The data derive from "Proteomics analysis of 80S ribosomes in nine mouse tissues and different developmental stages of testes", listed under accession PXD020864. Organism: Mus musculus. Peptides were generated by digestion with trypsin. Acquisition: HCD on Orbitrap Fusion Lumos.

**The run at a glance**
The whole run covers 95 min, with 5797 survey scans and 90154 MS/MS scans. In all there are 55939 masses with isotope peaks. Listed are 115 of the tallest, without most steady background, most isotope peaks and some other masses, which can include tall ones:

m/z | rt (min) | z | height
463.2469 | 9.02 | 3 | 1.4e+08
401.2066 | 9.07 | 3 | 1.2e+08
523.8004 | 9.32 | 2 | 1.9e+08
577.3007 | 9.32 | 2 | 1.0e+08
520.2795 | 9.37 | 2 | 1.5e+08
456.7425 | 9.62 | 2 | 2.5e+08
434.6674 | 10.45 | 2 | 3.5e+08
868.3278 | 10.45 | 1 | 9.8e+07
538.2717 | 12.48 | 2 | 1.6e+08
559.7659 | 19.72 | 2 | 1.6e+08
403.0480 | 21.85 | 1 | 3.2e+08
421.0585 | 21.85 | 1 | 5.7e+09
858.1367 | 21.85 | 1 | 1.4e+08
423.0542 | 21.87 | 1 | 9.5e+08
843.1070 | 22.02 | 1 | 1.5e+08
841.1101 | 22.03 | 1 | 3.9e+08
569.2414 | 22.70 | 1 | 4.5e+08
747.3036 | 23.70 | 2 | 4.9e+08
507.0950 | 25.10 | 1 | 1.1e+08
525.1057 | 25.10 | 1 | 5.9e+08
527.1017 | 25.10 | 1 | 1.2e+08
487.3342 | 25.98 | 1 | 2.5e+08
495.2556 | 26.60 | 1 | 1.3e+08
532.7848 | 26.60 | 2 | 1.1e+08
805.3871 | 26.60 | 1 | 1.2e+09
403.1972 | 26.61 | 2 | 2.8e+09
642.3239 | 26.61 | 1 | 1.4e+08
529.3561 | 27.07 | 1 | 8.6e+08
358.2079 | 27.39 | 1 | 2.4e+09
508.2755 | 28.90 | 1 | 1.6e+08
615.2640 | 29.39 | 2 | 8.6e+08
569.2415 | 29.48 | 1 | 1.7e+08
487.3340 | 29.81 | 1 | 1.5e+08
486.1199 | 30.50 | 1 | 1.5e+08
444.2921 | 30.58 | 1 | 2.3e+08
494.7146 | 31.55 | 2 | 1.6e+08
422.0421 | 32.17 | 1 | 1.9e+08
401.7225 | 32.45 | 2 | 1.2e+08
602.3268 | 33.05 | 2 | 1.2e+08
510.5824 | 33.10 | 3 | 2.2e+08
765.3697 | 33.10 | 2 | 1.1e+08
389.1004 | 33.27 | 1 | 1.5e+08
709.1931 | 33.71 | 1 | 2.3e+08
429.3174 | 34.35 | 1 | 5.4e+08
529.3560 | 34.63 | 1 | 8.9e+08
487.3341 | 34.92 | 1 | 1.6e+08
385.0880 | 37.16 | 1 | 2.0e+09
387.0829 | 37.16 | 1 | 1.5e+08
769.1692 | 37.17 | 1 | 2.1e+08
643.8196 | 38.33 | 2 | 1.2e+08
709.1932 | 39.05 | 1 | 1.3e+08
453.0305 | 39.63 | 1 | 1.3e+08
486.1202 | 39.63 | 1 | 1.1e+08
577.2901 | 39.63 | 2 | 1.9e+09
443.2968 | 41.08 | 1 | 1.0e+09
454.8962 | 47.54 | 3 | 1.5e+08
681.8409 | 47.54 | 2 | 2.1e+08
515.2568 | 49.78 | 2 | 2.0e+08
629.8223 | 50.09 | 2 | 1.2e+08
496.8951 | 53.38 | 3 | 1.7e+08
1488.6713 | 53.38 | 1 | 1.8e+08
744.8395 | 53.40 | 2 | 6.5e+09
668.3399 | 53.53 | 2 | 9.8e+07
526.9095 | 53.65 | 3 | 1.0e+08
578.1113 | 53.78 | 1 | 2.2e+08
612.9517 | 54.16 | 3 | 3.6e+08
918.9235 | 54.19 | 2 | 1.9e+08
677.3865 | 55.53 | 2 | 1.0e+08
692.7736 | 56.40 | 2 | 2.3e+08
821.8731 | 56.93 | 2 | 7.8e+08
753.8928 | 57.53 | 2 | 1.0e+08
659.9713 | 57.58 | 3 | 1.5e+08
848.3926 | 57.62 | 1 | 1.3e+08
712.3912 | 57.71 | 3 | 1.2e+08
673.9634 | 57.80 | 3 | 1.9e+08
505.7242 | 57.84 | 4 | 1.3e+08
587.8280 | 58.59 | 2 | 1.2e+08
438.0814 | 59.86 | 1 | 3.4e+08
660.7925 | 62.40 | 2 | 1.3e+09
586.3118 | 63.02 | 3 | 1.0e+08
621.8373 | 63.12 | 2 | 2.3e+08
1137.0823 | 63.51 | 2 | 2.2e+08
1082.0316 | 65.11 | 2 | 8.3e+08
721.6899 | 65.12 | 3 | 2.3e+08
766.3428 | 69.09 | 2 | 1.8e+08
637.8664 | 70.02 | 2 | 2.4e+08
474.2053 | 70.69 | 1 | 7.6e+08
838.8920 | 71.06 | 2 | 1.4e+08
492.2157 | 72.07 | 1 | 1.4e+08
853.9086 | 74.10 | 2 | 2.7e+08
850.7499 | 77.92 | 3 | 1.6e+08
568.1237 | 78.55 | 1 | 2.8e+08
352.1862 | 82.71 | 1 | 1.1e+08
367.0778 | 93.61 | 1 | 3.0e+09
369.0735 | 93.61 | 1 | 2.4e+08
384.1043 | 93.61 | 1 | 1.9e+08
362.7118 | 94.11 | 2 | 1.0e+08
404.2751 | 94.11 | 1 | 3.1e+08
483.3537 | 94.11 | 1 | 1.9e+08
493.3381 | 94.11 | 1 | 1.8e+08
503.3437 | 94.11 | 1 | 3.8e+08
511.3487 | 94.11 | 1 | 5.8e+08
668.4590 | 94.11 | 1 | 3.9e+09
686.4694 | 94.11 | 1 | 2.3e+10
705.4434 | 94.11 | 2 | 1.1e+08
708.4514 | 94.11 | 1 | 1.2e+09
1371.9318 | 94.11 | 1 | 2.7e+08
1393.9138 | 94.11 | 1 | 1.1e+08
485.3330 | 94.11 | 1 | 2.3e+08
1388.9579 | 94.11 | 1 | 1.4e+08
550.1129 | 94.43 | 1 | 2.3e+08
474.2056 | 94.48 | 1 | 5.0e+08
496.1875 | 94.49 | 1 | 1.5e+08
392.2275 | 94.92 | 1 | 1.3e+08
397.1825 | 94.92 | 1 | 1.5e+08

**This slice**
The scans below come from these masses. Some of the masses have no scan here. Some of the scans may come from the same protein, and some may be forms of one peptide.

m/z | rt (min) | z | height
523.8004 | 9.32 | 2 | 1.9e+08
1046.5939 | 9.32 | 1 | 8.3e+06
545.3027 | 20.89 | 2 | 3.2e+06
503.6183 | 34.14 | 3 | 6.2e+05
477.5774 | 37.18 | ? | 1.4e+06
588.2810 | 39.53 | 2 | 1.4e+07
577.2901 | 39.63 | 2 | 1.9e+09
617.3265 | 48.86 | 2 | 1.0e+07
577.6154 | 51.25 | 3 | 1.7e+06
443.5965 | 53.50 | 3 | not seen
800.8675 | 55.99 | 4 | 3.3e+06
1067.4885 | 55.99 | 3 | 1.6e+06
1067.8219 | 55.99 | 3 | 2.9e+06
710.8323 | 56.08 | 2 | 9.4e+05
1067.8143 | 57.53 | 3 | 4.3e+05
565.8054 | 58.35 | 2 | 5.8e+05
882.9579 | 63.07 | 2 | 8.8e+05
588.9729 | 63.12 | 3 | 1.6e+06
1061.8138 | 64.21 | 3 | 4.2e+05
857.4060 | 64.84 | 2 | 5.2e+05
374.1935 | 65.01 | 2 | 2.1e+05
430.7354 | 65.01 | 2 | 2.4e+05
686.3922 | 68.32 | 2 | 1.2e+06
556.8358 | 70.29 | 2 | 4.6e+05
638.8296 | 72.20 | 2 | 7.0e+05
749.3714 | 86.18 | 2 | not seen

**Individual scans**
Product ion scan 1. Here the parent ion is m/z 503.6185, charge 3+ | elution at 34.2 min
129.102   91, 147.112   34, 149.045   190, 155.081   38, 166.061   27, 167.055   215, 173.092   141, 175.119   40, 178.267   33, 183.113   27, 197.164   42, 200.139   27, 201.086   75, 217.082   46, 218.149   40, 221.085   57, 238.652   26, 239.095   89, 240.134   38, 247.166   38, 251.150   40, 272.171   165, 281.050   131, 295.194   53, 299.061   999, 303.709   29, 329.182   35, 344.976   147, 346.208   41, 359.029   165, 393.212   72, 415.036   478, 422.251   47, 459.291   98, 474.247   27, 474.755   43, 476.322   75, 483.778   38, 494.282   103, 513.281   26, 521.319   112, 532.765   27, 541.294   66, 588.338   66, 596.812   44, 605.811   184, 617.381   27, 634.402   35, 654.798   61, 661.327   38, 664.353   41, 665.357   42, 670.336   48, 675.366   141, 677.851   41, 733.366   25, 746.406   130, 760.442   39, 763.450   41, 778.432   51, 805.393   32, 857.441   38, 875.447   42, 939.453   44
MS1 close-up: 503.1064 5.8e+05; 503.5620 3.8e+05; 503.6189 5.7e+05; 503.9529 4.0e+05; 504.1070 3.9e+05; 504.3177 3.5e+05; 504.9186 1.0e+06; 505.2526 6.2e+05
Match: LHK(+43.01)VIEASEIQAK
Match confidence: 0.85
Also possible: (+43.01)-LHKVIEASEIQAK 0.05
Protein: Selenium-binding protein 2 (Selenbp2, Q63836) (or a close relative)
Fragment matches (top candidate): 129.102 -> y1-H2O+, 147.112 -> y1+, 200.139 -> y2-H2O+, 218.149 -> y2+, 251.150 -> b2+, 329.182 -> y3-NH3+, 346.208 -> y3+, 422.251 -> b3+, 459.291 -> y4+, 521.319 -> b4+, 588.338 -> y5+, 617.381 -> b5-NH3+, 634.402 -> b5+, 675.366 -> y6+, 746.406 -> y7+, 763.450 -> b6+, 857.441 -> y8-H2O+, 875.447 -> y8+

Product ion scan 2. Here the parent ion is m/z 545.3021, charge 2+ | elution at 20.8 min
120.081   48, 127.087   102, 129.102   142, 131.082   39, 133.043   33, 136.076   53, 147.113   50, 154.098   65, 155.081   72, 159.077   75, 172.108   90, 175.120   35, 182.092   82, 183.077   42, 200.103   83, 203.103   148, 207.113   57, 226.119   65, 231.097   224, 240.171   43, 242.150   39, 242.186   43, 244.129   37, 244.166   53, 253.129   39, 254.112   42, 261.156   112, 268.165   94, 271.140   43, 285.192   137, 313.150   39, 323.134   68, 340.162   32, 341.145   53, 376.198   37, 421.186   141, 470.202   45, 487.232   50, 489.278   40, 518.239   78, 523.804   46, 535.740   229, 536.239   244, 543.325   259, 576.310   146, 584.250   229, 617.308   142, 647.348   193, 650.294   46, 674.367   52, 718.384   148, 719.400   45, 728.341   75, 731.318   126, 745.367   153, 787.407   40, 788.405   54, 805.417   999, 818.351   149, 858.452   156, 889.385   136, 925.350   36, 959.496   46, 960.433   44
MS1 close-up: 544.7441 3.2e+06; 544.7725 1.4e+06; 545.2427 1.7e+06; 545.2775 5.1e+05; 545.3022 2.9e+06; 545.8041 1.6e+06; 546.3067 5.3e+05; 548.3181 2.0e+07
Match: LK(+43.01)SAASLNSR
Match confidence: 0.85
Also possible: none of these 0.15
Protein: Serine protease 1 (PRSS1, P00760, Bos taurus), a common contaminant
Fragment matches: 175.120 -> y1+, 268.165 -> b2-NH3+, 285.192 -> b2+, 376.198 -> y3+, 489.278 -> y4+, 576.310 -> y5+, 647.348 -> y6+, 718.384 -> y7+, 787.407 -> y8-H2O+, 805.417 -> y8+, 959.496 -> y9-NH3+

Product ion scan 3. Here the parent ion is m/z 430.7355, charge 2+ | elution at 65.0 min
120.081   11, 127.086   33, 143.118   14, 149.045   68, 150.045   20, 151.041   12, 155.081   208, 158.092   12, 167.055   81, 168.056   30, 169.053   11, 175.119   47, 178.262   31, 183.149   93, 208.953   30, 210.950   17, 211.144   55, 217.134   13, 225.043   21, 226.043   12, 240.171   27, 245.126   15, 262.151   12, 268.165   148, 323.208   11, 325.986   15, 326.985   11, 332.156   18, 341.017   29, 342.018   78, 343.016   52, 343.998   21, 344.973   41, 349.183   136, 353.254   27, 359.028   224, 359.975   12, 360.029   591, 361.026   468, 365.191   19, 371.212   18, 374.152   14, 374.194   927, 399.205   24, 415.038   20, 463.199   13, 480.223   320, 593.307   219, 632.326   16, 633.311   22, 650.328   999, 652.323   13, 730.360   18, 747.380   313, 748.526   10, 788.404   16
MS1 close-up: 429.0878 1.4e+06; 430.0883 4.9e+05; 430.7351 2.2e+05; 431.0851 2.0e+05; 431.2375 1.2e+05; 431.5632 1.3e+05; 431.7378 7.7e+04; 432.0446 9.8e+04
Match: LPGLMSSR
Match confidence: 0.99
Also possible: -
Protein: a variant or close relative of Selenium-binding protein 2 (Selenbp2, Q63836)
Fragment matches: 127.086 -> internal-PG-CO, 155.081 -> internal-PG, 158.092 -> y1-NH3+, 175.119 -> y1+, 183.149 -> a2+, 211.144 -> b2+, 240.171 -> a3+, 245.126 -> y2-NH3+, 262.151 -> y2+, 268.165 -> b3+, 332.156 -> y3-NH3+, 349.183 -> y3+, 365.191 -> y7-H2O++, 374.194 -> y7++, 399.205 -> internal-PGLM, 463.199 -> y4-NH3+, 480.223 -> y4+, 593.307 -> y5+, 650.328 -> y6+, 730.360 -> y7-NH3+, 747.380 -> y7+

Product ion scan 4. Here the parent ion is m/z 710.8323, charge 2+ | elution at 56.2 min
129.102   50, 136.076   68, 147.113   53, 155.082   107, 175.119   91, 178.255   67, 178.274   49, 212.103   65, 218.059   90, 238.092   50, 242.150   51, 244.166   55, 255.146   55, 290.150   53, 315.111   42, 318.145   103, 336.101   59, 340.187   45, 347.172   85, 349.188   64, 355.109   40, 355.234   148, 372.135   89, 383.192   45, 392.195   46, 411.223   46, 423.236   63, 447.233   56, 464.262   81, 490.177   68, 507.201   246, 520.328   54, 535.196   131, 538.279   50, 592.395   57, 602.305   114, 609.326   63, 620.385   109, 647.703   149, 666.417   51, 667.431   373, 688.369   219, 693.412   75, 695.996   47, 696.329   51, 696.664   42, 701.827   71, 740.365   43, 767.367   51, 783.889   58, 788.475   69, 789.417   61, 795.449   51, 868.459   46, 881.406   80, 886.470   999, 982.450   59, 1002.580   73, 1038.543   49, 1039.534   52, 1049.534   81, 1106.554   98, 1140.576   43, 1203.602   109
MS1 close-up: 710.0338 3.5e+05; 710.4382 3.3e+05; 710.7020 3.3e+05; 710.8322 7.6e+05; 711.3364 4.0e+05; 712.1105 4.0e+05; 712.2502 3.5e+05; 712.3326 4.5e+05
Match: C(+57.02)GPGYPTPLEAMK
Match confidence: 0.99
Also possible: -
Protein: Selenium-binding protein 2 (Selenbp2, Q63836)
Fragment matches: 129.102 -> y1-H2O+, 136.076 -> imm Y, 147.113 -> y1+, 212.103 -> internal-GPG, 218.059 -> b2+, 315.111 -> b3+, 318.145 -> internal-PGY, 340.187 -> internal-PLE, 349.188 -> y3+, 372.135 -> b4+, 411.223 -> internal-PLEA, 507.201 -> a5+, 535.196 -> b5+, 602.305 -> y11++, 609.326 -> internal-PTPLEA, 688.369 -> y6+, 701.827 -> p-H2O++, 789.417 -> y7+, 868.459 -> y8-H2O+, 886.470 -> y8+, 1049.534 -> y9+, 1106.554 -> y10+, 1203.602 -> y11+
Probably mixed in: AVRPPVPAVDFTNTQEAYR (3+), giving 175.119 -> y1+, 620.385 -> b6+, 767.367 -> y6+, 788.475 -> b8+, 881.406 -> y7+

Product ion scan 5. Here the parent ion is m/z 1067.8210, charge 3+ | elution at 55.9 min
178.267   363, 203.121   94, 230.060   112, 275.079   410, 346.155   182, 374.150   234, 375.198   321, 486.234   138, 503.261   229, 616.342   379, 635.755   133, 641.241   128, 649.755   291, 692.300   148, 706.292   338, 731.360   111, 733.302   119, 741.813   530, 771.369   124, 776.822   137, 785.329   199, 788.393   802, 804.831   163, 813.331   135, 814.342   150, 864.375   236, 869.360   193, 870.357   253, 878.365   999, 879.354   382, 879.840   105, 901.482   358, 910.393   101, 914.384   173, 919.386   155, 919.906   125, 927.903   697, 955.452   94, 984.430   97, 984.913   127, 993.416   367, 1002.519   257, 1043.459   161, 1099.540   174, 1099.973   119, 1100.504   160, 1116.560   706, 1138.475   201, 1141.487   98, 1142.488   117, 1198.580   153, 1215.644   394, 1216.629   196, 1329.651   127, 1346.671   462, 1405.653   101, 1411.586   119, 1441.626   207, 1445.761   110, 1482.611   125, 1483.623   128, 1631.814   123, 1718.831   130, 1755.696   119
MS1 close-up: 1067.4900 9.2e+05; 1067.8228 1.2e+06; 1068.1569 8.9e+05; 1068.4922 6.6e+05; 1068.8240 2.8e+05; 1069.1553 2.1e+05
Match: C(+57.02)NVSNTHTSHC(+57.02)LASGEVMVNTLGDLQGNGK picked at isotope +1
Match confidence: 0.99
Also possible: -
Protein: Selenium-binding protein 2 (Selenbp2, Q63836)
Fragment matches: 275.079 -> b2+, 346.155 -> a3+, 374.150 -> b3+, 375.198 -> y4+, 486.234 -> y5-NH3+, 503.261 -> y5+, 616.342 -> y6+, 641.241 -> b11-NH3++, 649.755 -> b11++, 706.292 -> b12++, 731.360 -> y7+, 733.302 -> b13-NH3++, 741.813 -> b13++, 771.369 -> y8-NH3+, 776.822 -> b14-NH3++, 785.329 -> b14++, 788.393 -> y8+, 804.831 -> b15-H2O++, 813.331 -> b7+, 869.360 -> b16-H2O++, 878.365 -> b16++, 901.482 -> y9+, 914.384 -> b8+, 919.386 -> b17-NH3++, 927.903 -> b17++, 984.430 -> b18-H2O++, 984.913 -> b18-NH3++, 993.416 -> b18++, 1002.519 -> y10+, 1099.540 -> y11-NH3+, 1099.973 -> b20++, 1116.560 -> y11+, 1138.475 -> b10+, 1141.487 -> b21-H2O++, 1215.644 -> y12+, 1329.651 -> y13-NH3+, 1346.671 -> y13+, 1405.653 -> y27-NH3++, 1411.586 -> b12+, 1445.761 -> y14+, 1482.611 -> b13+, 1483.623 -> b13+ iso1, 1631.814 -> y16+, 1718.831 -> y17+, 1755.696 -> b16+

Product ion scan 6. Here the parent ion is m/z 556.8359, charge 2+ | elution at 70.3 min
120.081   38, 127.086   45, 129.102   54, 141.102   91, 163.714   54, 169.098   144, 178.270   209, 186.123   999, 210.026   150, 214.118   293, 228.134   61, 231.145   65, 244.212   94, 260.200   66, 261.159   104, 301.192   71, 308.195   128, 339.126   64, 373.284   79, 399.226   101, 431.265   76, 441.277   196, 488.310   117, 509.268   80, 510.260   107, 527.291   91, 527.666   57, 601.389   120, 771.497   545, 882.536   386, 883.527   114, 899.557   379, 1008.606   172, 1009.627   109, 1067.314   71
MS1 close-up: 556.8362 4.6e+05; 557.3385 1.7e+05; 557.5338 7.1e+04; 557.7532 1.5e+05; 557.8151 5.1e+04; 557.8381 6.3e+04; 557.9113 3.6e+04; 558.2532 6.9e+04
Match: NVQGIIDILK
Match confidence: 0.99
Also possible: -
Protein: Leucine-rich PPR motif-containing protein, mitochondrial (Lrpprc, Q6PB66)
Fragment matches: 129.102 -> y1-H2O+, 186.123 -> a2+, 214.118 -> b2+, 228.134 -> internal-VQ, 260.200 -> y2+, 373.284 -> y3+, 399.226 -> internal-GIID, 441.277 -> y8-H2O++, 488.310 -> y4+, 601.389 -> y5+, 771.497 -> y7+, 882.536 -> y8-NH3+, 899.557 -> y8+

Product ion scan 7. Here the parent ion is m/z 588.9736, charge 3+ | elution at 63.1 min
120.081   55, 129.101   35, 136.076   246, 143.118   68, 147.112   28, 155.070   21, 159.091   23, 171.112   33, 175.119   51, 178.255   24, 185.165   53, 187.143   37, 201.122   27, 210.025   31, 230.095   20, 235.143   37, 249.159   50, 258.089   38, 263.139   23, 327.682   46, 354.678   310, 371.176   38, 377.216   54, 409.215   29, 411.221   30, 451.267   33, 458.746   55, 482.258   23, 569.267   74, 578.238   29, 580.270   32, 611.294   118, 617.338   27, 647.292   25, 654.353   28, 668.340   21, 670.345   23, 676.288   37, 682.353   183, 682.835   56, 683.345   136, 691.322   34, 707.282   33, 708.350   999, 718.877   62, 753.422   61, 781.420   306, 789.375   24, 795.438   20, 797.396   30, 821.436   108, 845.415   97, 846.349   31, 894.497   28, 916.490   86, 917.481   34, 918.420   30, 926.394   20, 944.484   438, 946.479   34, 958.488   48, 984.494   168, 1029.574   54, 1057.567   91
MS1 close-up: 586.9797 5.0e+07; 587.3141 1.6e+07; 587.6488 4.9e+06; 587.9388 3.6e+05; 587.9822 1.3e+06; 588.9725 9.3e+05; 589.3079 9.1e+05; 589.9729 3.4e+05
Match: GPREEIVYLPC(+57.02)IYR
Match confidence: 0.99
Also possible: -
Protein: Selenium-binding protein 2 (Selenbp2, Q63836) (or a close relative)
Fragment matches: 136.076 -> imm Y, 175.119 -> y1+, 230.095 -> internal-PC(+57.02)-CO, 235.143 -> internal-VY-CO, 258.089 -> internal-PC(+57.02), 263.139 -> internal-VY, 354.678 -> y5++, 371.176 -> internal-LPC(+57.02), 411.221 -> y6++, 451.267 -> y3+, 569.267 -> b5+, 611.294 -> y4+, 654.353 -> a6+, 682.353 -> b6+, 691.322 -> y5-NH3+, 708.350 -> y5+, 753.422 -> a7+, 781.420 -> b7+, 821.436 -> y6+, 916.490 -> a8+, 944.484 -> b8+, 984.494 -> y7+, 1029.574 -> a9+, 1057.567 -> b9+

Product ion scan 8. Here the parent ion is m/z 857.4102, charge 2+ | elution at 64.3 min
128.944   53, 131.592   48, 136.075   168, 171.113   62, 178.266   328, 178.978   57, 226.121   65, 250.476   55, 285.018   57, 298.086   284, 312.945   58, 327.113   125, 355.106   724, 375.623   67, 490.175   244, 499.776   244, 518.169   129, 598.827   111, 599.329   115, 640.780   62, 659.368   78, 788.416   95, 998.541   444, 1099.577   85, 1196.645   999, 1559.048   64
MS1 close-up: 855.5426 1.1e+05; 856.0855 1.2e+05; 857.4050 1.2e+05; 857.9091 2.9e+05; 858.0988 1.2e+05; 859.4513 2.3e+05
Match: C(+39.99)GPGYPTPLEAMKGPR
Match confidence: 0.35
Also possible: none of these 0.65
Protein: Selenium-binding protein 2 (Selenbp2, Q63836), if the peptide is right
Fragment matches: 136.075 -> imm Y, 298.086 -> b3+, 327.113 -> a4+, 355.106 -> b4+, 490.175 -> a5+, 499.776 -> y9++, 518.169 -> b5+, 598.827 -> y11++, 599.329 -> y11++ iso1, 659.368 -> y6+, 788.416 -> y7+, 998.541 -> y9+, 1099.577 -> y10+, 1196.645 -> y11+

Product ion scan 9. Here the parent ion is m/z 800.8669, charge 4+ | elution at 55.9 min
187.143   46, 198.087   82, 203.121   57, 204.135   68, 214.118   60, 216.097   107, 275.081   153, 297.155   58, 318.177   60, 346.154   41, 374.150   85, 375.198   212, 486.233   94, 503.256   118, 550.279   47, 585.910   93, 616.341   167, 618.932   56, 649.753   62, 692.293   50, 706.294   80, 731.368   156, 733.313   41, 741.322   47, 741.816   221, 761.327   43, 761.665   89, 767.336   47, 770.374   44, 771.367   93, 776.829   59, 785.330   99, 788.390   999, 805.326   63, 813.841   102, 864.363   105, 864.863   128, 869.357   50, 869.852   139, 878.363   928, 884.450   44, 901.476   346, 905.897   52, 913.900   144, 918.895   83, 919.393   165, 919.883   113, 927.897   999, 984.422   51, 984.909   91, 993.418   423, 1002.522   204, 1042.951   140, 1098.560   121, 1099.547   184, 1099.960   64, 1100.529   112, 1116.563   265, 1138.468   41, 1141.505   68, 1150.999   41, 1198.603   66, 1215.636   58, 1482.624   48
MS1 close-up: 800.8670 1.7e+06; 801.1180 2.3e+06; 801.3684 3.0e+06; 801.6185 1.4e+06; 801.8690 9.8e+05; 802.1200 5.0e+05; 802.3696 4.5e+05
Match: C(+57.02)NVSNTHTSHC(+57.02)LASGEVMVNTLGDLQGNGK
Match confidence: 0.99
Also possible: -
Protein: Selenium-binding protein 2 (Selenbp2, Q63836)
Fragment matches: 198.087 -> internal-NT-H2O, 204.135 -> y2+, 214.118 -> internal-NV, 216.097 -> internal-NT, 275.081 -> b2+, 318.177 -> y3+, 346.154 -> a3+, 374.150 -> b3+, 375.198 -> y4+, 486.233 -> y5-NH3+, 503.256 -> y5+, 585.910 -> b16+++, 616.341 -> y6+, 618.932 -> b17+++, 649.753 -> b11++, 706.294 -> b12++, 731.368 -> y7+, 741.816 -> b13++, 767.336 -> b21+++, 770.374 -> y8-H2O+, 771.367 -> y8-NH3+, 785.330 -> b14++, 788.390 -> y8+, 805.326 -> b15-NH3++, 813.841 -> b15++, 869.357 -> b16-H2O++, 869.852 -> b16-NH3++, 878.363 -> b16++, 884.450 -> y9-NH3+, 901.476 -> y9+, 918.895 -> b17-H2O++, 919.393 -> b17-H2O++ iso1, 927.897 -> b17++, 984.909 -> b18-NH3++, 993.418 -> b18++, 1002.522 -> y10+, 1042.951 -> b19++, 1098.560 -> y11-H2O+, 1099.547 -> y11-NH3+, 1100.529 -> y21++, 1116.563 -> y11+, 1138.468 -> b10+, 1198.603 -> y12-NH3+, 1215.636 -> y12+, 1482.624 -> b13+

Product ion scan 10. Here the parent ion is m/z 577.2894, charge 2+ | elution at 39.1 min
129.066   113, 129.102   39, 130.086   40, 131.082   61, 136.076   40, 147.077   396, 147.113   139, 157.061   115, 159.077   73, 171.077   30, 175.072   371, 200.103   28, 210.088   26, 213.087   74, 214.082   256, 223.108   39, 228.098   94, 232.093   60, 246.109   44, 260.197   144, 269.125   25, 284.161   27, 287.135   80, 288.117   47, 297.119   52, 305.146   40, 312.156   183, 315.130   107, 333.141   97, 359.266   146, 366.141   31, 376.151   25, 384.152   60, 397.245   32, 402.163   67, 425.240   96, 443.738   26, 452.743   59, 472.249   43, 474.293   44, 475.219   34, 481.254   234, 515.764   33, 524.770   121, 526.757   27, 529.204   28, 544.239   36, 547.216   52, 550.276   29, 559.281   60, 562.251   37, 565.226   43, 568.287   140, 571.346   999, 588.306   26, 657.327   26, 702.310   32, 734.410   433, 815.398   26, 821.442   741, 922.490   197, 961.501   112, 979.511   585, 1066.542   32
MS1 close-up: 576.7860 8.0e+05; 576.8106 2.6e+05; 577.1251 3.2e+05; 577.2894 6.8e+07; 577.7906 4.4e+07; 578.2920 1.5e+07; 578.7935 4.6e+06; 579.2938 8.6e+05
Match: SSGTSYPDVLK
Match confidence: 0.99
Also possible: -
Protein: Serine protease 1 (PRSS1, P00760, Bos taurus), a common contaminant
Fragment matches: 129.102 -> y1-H2O+, 130.086 -> y1-NH3+, 131.082 -> internal-GT-CO, 136.076 -> imm Y, 147.077 -> a2+, 147.113 -> y1+, 157.061 -> b2-H2O+, 159.077 -> internal-GT, 175.072 -> b2+, 213.087 -> internal-PD, 214.082 -> b3-H2O+, 228.098 -> internal-SGT-H2O, 232.093 -> b3+, 246.109 -> internal-SGT, 260.197 -> y2+, 305.146 -> a4+, 312.156 -> internal-PDV, 315.130 -> b4-H2O+, 333.141 -> b4+, 359.266 -> y3+, 376.151 -> internal-YPD, 402.163 -> b5-H2O+, 425.240 -> internal-PDVL, 452.743 -> y8-H2O++, 474.293 -> y4+, 475.219 -> internal-YPDV, 481.254 -> y9-H2O++, 524.770 -> y10-H2O++, 565.226 -> b6-H2O+, 568.287 -> p-H2O++, 571.346 -> y5+, 734.410 -> y6+, 821.442 -> y7+, 922.490 -> y8+, 961.501 -> y9-H2O+, 979.511 -> y9+, 1066.542 -> y10+

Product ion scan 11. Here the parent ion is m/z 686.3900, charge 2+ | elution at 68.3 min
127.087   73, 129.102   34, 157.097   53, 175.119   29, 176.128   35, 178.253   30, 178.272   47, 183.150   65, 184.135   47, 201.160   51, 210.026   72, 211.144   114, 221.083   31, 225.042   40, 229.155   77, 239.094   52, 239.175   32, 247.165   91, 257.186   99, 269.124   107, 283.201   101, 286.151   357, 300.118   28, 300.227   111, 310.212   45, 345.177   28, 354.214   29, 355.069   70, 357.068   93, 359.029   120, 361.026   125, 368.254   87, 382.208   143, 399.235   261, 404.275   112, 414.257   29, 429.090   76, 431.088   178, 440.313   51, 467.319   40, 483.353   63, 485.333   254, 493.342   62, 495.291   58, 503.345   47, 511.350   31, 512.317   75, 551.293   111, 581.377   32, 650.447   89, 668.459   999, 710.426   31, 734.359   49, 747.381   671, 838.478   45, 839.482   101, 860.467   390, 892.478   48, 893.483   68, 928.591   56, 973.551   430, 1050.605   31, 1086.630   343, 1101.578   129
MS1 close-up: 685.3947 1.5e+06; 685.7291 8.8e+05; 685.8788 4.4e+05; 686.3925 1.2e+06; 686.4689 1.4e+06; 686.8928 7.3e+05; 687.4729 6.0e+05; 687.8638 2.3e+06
Match: NK(+43.01)LILPGLMSSR
Match confidence: 0.35
Also possible: (+43.01)-NKLILPGLMSSR 0.05; none of these 0.60
Protein: a variant or close relative of Selenium-binding protein 2 (Selenbp2, Q63836), if the peptide is right
Fragment matches (top candidate): 175.119 -> y1+, 269.124 -> b2-NH3+, 286.151 -> b2+, 382.208 -> b3-NH3+, 399.235 -> b3+, 495.291 -> b4-NH3+, 512.317 -> b4+, 747.381 -> y7+, 860.467 -> y8+, 973.551 -> y9+, 1086.630 -> y10+

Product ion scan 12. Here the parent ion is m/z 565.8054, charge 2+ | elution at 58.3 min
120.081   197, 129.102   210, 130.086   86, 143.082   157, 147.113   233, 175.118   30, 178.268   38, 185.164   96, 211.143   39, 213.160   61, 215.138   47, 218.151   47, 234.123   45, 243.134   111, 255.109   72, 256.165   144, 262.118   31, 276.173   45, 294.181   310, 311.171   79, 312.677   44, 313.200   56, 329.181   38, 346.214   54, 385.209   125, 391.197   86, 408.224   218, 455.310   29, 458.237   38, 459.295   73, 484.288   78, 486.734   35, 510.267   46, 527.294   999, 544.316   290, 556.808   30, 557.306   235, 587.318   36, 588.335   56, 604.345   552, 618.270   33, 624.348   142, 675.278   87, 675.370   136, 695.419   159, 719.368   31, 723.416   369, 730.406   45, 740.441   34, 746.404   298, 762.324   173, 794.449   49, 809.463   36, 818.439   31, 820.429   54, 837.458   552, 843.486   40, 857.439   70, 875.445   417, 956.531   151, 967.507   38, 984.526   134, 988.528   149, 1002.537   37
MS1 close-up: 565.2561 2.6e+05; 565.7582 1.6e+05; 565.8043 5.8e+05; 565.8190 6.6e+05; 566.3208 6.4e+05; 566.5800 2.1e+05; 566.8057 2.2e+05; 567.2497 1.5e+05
Relative to scan 1, the neutral mass is about 378.24 Da lighter. The peaks in common include that scan's y1+, y2+, y4+, y5+, y6+, y7+ and y8+. Moved by the same mass: that scan's b4+ to 143.082 (b1+ here), b5+ to 256.165 (b2+ here), b6+ to 385.209 (b3+ here).
Match: (+43.01)-VIEASEIQAK
Match confidence: 0.85
Also possible: none of these 0.15
Protein: Selenium-binding protein 2 (Selenbp2, Q63836) (or a close relative)
Fragment matches: 129.102 -> y1-H2O+, 130.086 -> y1-NH3+, 143.082 -> b1+, 147.113 -> y1+, 218.151 -> y2+, 256.165 -> b2+, 329.181 -> y3-NH3+, 385.209 -> b3+, 459.295 -> y4+, 556.808 -> p-H2O++, 588.335 -> y5+, 675.370 -> y6+, 746.404 -> y7+, 857.439 -> y8-H2O+, 875.445 -> y8+, 988.528 -> y9+

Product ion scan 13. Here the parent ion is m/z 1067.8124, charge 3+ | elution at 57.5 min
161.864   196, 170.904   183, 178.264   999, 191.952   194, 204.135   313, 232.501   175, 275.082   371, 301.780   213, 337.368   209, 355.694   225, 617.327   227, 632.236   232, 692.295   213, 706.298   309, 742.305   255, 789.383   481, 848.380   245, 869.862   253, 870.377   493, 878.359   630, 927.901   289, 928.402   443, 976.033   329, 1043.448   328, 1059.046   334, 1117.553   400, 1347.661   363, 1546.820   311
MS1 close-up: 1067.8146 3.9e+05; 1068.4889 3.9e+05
Compared with scan 9, this peptide measures about 0.98 Da heavier. The peaks in common include that scan's b2+, b12++, b16++, b17++ and y2+. Shifted by that mass: that scan's y6+ to 617.327, y8+ to 789.383, y11+ to 1117.553.
Match: C(+57.02)NVSNTHTSHC(+57.02)LASGEVMVNTLGDLQGN(+0.98)GK
Match confidence: 0.90
Also possible: -
Protein: Selenium-binding protein 2 (Selenbp2, Q63836)
Fragment matches: 204.135 -> y2+, 275.082 -> b2+, 617.327 -> y6+, 706.298 -> b12++, 789.383 -> y8+, 878.359 -> b16++, 927.901 -> b17++, 928.402 -> b17++ iso1, 1117.553 -> y11+, 1347.661 -> y13+

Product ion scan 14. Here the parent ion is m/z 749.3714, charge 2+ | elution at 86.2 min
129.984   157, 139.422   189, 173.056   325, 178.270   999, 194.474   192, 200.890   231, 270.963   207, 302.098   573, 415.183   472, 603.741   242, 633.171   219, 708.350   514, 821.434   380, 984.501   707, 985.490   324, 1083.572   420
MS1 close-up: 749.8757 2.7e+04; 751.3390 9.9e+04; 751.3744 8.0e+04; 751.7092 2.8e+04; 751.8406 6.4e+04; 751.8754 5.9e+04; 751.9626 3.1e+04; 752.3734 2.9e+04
Relative to scan 7, this peptide measures about 267.17 Da lighter. Shared peaks include scan 7's y5+, y6+ and y7+. Moved by the same mass: that scan's b5+ to 302.098 (b2+ here), b6+ to 415.183 (b3+ here).
Match: (+43.01)-EEIVYLPC(+57.02)IYR
Match confidence: 0.90
Also possible: -
Protein: Selenium-binding protein 2 (Selenbp2, Q63836) (or a close relative)
Fragment matches: 173.056 -> b1+, 302.098 -> b2+, 415.183 -> b3+, 708.350 -> y5+, 821.434 -> y6+, 984.501 -> y7+, 1083.572 -> y8+

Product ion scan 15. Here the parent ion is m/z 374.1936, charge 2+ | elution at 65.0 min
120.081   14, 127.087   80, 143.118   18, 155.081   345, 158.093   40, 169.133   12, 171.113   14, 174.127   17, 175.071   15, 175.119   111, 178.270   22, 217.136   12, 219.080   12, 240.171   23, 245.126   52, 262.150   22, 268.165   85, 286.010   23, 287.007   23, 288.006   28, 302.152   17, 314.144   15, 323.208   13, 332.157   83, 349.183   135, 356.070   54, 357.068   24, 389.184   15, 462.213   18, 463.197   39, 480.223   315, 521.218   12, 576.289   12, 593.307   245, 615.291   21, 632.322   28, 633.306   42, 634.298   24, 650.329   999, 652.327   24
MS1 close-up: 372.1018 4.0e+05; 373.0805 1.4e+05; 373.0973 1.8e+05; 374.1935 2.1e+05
Compared with scan 3, this peptide measures about 113.08 Da lighter. The two peak together, so the shorter may have broken off the longer in the ion source. Recurring here: scan 3's y1+, y2+, y3+, y4+, y5+ and y6+. Moved by the same mass: scan 3's b3+ to 155.081 (b2+ here).
Match: PGLMSSR
Match confidence: 0.99
Also possible: -
Protein: a variant or close relative of Selenium-binding protein 2 (Selenbp2, Q63836)
Fragment matches: 127.087 -> a2+, 143.118 -> internal-GL-CO, 155.081 -> b2+, 158.093 -> y1-NH3+, 171.113 -> internal-GL, 175.071 -> internal-SS, 175.119 -> y1+, 219.080 -> internal-MS, 240.171 -> a3+, 245.126 -> y2-NH3+, 262.150 -> y2+, 268.165 -> b3+, 302.152 -> internal-GLM, 332.157 -> y3-NH3+, 349.183 -> y3+, 389.184 -> internal-GLMS, 462.213 -> y4-H2O+, 463.197 -> y4-NH3+, 480.223 -> y4+, 593.307 -> y5+, 632.322 -> y6-H2O+, 633.306 -> y6-NH3+, 650.329 -> y6+

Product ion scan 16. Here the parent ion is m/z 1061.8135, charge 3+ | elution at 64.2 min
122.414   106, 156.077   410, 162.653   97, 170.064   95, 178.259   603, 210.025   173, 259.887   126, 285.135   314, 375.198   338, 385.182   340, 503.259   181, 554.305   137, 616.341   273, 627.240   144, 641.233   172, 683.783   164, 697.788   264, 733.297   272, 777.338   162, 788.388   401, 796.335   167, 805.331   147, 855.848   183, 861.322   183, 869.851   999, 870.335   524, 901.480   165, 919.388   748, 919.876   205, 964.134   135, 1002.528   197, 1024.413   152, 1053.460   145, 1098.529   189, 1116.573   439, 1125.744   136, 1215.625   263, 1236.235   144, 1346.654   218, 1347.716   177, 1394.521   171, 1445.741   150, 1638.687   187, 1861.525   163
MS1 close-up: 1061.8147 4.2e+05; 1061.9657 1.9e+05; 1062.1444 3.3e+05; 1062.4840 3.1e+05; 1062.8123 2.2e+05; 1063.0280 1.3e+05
Match: C(+57.02)NVSN(-17.03)THTSHC(+57.02)LASGEVMVNTLGDLQGNGK
Match confidence: 0.20
Also possible: C(+57.02)N(-17.03)VSNTHTSHC(+57.02)LASGEVMVNTLGDLQGNGK 0.15; none of these 0.65
Protein: Selenium-binding protein 2 (Selenbp2, Q63836), if the peptide is right
Fragment matches (top candidate): 375.198 -> y4+, 503.259 -> y5+, 616.341 -> y6+, 641.233 -> b11++, 697.788 -> b12++, 733.297 -> b13++, 788.388 -> y8+, 796.335 -> b15-H2O++, 805.331 -> b15++, 861.322 -> b16-NH3++, 869.851 -> b16++, 901.480 -> y9+, 919.388 -> b17++, 1002.528 -> y10+, 1116.573 -> y11+, 1215.625 -> y12+, 1346.654 -> y13+, 1445.741 -> y14+

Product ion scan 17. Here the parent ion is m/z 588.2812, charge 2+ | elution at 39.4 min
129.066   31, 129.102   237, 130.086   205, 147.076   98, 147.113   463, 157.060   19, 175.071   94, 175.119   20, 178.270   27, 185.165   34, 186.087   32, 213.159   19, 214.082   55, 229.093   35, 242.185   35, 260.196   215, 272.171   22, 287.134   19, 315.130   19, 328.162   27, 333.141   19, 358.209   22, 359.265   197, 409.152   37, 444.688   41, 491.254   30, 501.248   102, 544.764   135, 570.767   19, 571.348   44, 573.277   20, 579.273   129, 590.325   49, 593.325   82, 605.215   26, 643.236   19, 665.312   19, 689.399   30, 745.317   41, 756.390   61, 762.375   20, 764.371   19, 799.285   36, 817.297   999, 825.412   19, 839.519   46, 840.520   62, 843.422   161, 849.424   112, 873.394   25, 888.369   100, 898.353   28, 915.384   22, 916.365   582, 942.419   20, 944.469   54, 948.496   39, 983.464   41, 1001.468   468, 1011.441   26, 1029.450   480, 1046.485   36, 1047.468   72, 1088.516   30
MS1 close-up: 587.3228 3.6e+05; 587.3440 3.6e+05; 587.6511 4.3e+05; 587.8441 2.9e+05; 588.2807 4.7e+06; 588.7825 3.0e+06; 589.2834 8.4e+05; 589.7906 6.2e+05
Relative to scan 10, the neutral mass is about 21.98 Da heavier. Shared peaks include that scan's b2+, b4+, y1+, y2+ and y3+. Moved by the same mass: that scan's y5+ to 593.325, y6+ to 756.390, y7+ to 843.422, y8+ to 944.469, y10+ to 1088.516.
Match: SSGTSYPDVLK with a sodium ion in place of a proton (+21.982 Da); the site is not settled
Match confidence: 0.90
Also possible: -
Protein: Serine protease 1 (PRSS1, P00760, Bos taurus), a common contaminant
Fragment matches: 129.102 -> y1-H2O+, 130.086 -> y1-NH3+, 147.076 -> a2+, 147.113 -> y1+, 157.060 -> b2-H2O+, 175.071 -> b2+, 185.165 -> internal-VL-CO, 213.159 -> internal-VL, 214.082 -> b3-H2O+, 242.185 -> y2-H2O+, 260.196 -> y2+, 315.130 -> b4-H2O+, 333.141 -> b4+, 359.265 -> y3+, 501.248 -> y9++, 544.764 -> y10++, 579.273 -> p-H2O++, 593.325 -> y5+, 756.390 -> y6+, 799.285 -> b8-H2O+, 817.297 -> b8+, 825.412 -> y7-H2O+, 843.422 -> y7+, 888.369 -> a9+, 898.353 -> b9-H2O+, 916.365 -> b9+, 944.469 -> y8+, 1011.441 -> b10-H2O+, 1029.450 -> b10+, 1088.516 -> y10+

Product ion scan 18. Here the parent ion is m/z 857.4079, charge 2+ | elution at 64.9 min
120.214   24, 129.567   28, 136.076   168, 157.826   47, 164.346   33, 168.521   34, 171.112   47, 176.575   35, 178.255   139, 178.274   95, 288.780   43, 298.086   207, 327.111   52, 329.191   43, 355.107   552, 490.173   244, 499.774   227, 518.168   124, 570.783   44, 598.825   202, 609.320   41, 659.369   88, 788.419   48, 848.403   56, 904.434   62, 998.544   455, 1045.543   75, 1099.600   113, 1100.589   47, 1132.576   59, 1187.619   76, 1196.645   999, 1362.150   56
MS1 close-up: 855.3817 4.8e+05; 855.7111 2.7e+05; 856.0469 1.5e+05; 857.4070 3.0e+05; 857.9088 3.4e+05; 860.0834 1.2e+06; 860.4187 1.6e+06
Match: C(+39.99)GPGYPTPLEAMKGPR
Match confidence: 0.70
Also possible: none of these 0.30
Protein: Selenium-binding protein 2 (Selenbp2, Q63836), if the peptide is right
Fragment matches: 136.076 -> imm Y, 298.086 -> b3+, 327.111 -> a4+, 329.191 -> y3+, 355.107 -> b4+, 490.173 -> a5+, 499.774 -> y9++, 518.168 -> b5+, 598.825 -> y11++, 609.320 -> internal-PTPLEA, 659.369 -> y6+, 788.419 -> y7+, 848.403 -> p-H2O++, 998.544 -> y9+, 1099.600 -> y10+, 1196.645 -> y11+

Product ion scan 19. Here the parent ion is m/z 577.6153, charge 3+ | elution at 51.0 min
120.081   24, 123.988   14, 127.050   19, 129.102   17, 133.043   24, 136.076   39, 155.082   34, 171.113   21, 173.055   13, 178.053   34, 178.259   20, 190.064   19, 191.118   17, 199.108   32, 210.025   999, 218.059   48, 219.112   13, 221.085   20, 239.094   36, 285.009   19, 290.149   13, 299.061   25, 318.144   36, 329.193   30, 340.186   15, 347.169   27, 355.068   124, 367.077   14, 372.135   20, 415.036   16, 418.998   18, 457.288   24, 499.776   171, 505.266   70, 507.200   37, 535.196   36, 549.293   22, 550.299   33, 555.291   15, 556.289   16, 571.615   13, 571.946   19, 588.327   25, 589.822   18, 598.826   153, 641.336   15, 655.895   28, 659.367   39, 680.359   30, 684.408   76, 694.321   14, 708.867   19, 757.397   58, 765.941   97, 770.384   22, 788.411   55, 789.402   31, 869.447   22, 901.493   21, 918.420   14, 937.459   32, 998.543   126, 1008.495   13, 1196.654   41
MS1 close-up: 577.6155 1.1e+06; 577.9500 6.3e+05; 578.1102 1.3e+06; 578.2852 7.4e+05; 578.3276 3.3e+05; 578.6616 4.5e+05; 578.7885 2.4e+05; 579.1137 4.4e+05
Against scan 4, this peptide measures about 310.17 Da heavier. The peaks in common include scan 4's b2+, b4+ and b5+. Moved by the same mass, divided by the ion's charge: scan 4's y1+ to 457.288 (y4+ here), y3+ to 659.367 (y6+ here), y6+ to 998.543 (y9+ here), y8+ to 1196.654 (y11+ here), y11++ to 757.397 (y14++ here).
Match: C(+57.02)GPGYPTPLEAMKGPR
Match confidence: 0.99
Also possible: -
Protein: Selenium-binding protein 2 (Selenbp2, Q63836)
Fragment matches: 133.043 -> a1+, 136.076 -> imm Y, 190.064 -> a2+, 218.059 -> b2+, 318.144 -> internal-PGY, 329.193 -> y3+, 340.186 -> internal-PLE, 372.135 -> b4+, 457.288 -> y4+, 499.776 -> y9++, 505.266 -> y14+++, 507.200 -> a5+, 535.196 -> b5+, 550.299 -> y10++, 571.615 -> p-H2O+++, 571.946 -> p-NH3+++, 588.327 -> y5+, 589.822 -> y11-H2O++, 598.826 -> y11++, 659.367 -> y6+, 680.359 -> y12++, 708.867 -> y13++, 757.397 -> y14++, 788.411 -> y7+, 901.493 -> y8+, 998.543 -> y9+, 1196.654 -> y11+

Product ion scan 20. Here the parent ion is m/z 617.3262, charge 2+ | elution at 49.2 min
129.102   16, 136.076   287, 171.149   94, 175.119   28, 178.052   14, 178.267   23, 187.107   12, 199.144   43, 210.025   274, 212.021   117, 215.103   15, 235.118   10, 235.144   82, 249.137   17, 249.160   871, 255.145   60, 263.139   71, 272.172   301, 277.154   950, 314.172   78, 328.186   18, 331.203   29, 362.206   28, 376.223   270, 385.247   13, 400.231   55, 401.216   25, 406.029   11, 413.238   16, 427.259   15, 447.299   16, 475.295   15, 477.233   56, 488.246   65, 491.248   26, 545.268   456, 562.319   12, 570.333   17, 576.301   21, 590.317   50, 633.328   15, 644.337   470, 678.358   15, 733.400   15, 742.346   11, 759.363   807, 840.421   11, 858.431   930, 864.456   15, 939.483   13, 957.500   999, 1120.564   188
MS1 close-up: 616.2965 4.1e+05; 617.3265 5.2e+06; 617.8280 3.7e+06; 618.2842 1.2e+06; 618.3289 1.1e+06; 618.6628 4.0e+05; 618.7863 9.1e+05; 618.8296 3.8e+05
Match: IYVVDVGSEPR
Match confidence: 0.99
Also possible: -
Protein: Selenium-binding protein 2 (Selenbp2, Q63836) (or a close relative)
Fragment matches: 136.076 -> imm Y, 171.149 -> internal-VV-CO, 175.119 -> y1+, 187.107 -> internal-VD-CO, 199.144 -> internal-VV, 215.103 -> internal-VD, 235.144 -> internal-YV-CO, 249.160 -> a2+, 255.145 -> y2-NH3+, 263.139 -> internal-YV, 272.172 -> y2+, 277.154 -> b2+, 314.172 -> internal-VVD, 362.206 -> internal-YVV, 376.223 -> b3+, 401.216 -> y3+, 413.238 -> internal-VVDV, 447.299 -> a4+, 475.295 -> b4+, 477.233 -> internal-YVVD, 488.246 -> y4+, 545.268 -> y5+, 562.319 -> a5+, 590.317 -> b5+, 644.337 -> y6+, 759.363 -> y7+, 840.421 -> y8-H2O+, 858.431 -> y8+, 939.483 -> y9-H2O+, 957.500 -> y9+, 1120.564 -> y10+

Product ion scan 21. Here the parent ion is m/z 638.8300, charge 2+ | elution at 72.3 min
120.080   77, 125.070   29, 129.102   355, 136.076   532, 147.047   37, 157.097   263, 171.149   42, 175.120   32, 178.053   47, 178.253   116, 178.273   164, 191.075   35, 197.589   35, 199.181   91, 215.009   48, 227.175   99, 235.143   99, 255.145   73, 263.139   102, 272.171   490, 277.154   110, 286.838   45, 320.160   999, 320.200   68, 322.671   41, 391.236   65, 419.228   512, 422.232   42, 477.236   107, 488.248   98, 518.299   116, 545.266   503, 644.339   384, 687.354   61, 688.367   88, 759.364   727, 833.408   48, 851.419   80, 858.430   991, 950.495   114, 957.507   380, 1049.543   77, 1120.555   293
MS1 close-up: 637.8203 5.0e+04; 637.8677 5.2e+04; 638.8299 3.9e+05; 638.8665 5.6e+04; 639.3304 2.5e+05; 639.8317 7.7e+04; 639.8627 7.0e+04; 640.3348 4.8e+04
Relative to scan 20, the neutral mass is about 43.01 Da heavier. The peaks in common include that scan's y2+, y4+, y5+, y6+, y7+, y8+, y9+ and y10+. Moved by the same mass: that scan's b2+ to 320.160, b3+ to 419.228, b4+ to 518.299.
Match: (+43.01)-IYVVDVGSEPR
Match confidence: 0.90
Also possible: -
Protein: Selenium-binding protein 2 (Selenbp2, Q63836) (or a close relative)
Fragment matches: 129.102 -> a1+, 136.076 -> imm Y, 157.097 -> b1+, 175.120 -> y1+, 235.143 -> internal-YV-CO, 255.145 -> y2-NH3+, 263.139 -> internal-YV, 272.171 -> y2+, 320.160 -> b2+, 322.671 -> y6++, 391.236 -> a3+, 419.228 -> b3+, 477.236 -> internal-YVVD, 488.248 -> y4+, 518.299 -> b4+, 545.266 -> y5+, 644.339 -> y6+, 759.364 -> y7+, 858.430 -> y8+, 957.507 -> y9+, 1120.555 -> y10+

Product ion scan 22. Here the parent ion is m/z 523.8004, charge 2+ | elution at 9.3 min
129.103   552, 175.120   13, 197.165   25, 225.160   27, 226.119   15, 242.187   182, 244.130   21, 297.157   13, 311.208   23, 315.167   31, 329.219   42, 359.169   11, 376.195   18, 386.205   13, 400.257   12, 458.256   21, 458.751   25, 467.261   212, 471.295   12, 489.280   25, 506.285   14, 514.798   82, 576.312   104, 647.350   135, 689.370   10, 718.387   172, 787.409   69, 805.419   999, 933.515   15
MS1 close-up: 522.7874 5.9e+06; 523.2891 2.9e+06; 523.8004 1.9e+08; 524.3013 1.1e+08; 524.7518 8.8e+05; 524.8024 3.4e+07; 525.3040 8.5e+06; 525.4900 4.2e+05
Compared with scan 2, this peptide measures about 43.00 Da lighter. Shared peaks include that scan's y1+, y3+, y4+, y5+, y6+, y7+ and y8+. Moved by the same mass: scan 2's b2+ to 242.187.
Match: LKSAASLNSR
Match confidence: 0.99
Also possible: -
Protein: Serine protease 1 (PRSS1, P00760, Bos taurus), a common contaminant
Fragment matches: 175.120 -> y1+, 225.160 -> b2-NH3+, 242.187 -> b2+, 297.157 -> internal-SLN-H2O, 311.208 -> b3-H2O+, 315.167 -> internal-SLN, 329.219 -> b3+, 359.169 -> y3-NH3+, 376.195 -> y3+, 386.205 -> internal-ASLN, 400.257 -> b4+, 458.256 -> y9-H2O++, 458.751 -> y9-NH3++, 467.261 -> y9++, 471.295 -> b5+, 489.280 -> y4+, 514.798 -> p-H2O++, 576.312 -> y5+, 647.350 -> y6+, 718.387 -> y7+, 787.409 -> y8-H2O+, 805.419 -> y8+, 933.515 -> y9+

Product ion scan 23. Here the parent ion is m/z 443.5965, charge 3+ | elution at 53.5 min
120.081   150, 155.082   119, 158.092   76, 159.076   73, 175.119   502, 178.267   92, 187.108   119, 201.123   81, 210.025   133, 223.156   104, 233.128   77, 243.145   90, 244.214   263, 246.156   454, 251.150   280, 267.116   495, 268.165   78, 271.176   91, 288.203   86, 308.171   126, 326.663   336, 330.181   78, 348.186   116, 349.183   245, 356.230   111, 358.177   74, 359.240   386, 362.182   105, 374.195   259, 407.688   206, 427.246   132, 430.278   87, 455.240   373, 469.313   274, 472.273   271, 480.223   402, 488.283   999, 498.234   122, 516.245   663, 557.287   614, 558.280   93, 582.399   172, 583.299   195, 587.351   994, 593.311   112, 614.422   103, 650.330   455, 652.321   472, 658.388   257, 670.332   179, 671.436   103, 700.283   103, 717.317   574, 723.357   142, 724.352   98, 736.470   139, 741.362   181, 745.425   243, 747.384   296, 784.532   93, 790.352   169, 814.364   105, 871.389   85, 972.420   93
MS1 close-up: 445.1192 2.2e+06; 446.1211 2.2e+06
Relative to scan 3, the neutral mass is about 468.31 Da heavier. The peaks in common include that scan's y1+, y3+, y4+, y5+, y6+, y7+ and y7++. Moved by the same mass: that scan's b3+ to 736.470 (b7+ here).
Match: NKLILPGLMSSR
Match confidence: 0.99
Also possible: -
Protein: a variant or close relative of Selenium-binding protein 2 (Selenbp2, Q63836)
Fragment matches: 158.092 -> y1-NH3+, 175.119 -> y1+, 243.145 -> b2+, 268.165 -> internal-LPG, 349.183 -> y3+, 356.230 -> b3+, 374.195 -> y7++, 469.313 -> b4+, 480.223 -> y4+, 582.399 -> b5+, 593.311 -> y5+, 650.330 -> y6+, 736.470 -> b7+, 747.384 -> y7+

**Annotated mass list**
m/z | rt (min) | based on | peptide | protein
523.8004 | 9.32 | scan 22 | LKSAASLNSR | PRSS1 of Bos taurus, a contaminant
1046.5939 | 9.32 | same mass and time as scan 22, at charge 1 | LKSAASLNSR | PRSS1 of Bos taurus, a contaminant
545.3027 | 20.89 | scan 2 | LK(+43.01)SAASLNSR | PRSS1 of Bos taurus, a contaminant
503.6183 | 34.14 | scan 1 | LHK(+43.01)VIEASEIQAK (site uncertain) | Selenbp2 (or a close relative)
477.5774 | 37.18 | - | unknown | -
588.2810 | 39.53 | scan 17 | SSGTSYPDVLK + a sodium ion in place of a proton (+21.982 Da) (site open) | PRSS1 of Bos taurus, a contaminant
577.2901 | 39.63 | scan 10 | SSGTSYPDVLK | PRSS1 of Bos taurus, a contaminant
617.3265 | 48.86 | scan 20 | IYVVDVGSEPR | Selenbp2 (or a close relative)
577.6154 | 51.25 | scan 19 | C(+57.02)GPGYPTPLEAMKGPR | Selenbp2
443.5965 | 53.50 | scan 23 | NKLILPGLMSSR | a variant or close relative of Selenbp2
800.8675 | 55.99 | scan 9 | C(+57.02)NVSNTHTSHC(+57.02)LASGEVMVNTLGDLQGNGK | Selenbp2
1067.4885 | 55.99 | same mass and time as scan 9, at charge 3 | C(+57.02)NVSNTHTSHC(+57.02)LASGEVMVNTLGDLQGNGK | Selenbp2
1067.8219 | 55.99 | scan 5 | C(+57.02)NVSNTHTSHC(+57.02)LASGEVMVNTLGDLQGNGK picked at isotope +1 | Selenbp2
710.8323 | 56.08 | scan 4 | C(+57.02)GPGYPTPLEAMK | Selenbp2
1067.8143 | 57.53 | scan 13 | C(+57.02)NVSNTHTSHC(+57.02)LASGEVMVNTLGDLQGN(+0.98)GK | Selenbp2
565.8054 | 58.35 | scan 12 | (+43.01)-VIEASEIQAK | Selenbp2 (or a close relative)
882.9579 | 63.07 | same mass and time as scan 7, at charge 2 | GPREEIVYLPC(+57.02)IYR | Selenbp2 (or a close relative)
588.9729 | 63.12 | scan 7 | GPREEIVYLPC(+57.02)IYR | Selenbp2 (or a close relative)
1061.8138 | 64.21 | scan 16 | C(+57.02)NVSN(-17.03)THTSHC(+57.02)LASGEVMVNTLGDLQGNGK (only a guess) | Selenbp2, if the peptide is right
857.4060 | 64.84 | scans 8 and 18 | C(+39.99)GPGYPTPLEAMKGPR (uncertain) | Selenbp2, if the peptide is right
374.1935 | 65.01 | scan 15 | PGLMSSR | a variant or close relative of Selenbp2
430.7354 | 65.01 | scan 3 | LPGLMSSR | a variant or close relative of Selenbp2
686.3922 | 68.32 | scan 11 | NK(+43.01)LILPGLMSSR (only a guess) | a variant or close relative of Selenbp2, if the peptide is right
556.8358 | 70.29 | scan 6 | NVQGIIDILK | Lrpprc
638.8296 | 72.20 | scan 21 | (+43.01)-IYVVDVGSEPR | Selenbp2 (or a close relative)
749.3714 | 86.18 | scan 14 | (+43.01)-EEIVYLPC(+57.02)IYR | Selenbp2 (or a close relative)

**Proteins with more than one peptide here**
- Scans 1, 3, 4, 5, 7, 9, 12, 13, 14, 15, 19, 20, 21 and 23: 11 peptides of Selenium-binding protein 2 (Selenbp2, Q63836) or of its close relatives. Scans 8, 11, 16 and 18 may belong here too.
- Scans 2, 10, 17 and 22: 2 peptides of Serine protease 1 (PRSS1, P00760, Bos taurus), a common contaminant. These scans cover residues 113-122 and 149-159 of its 246 residues.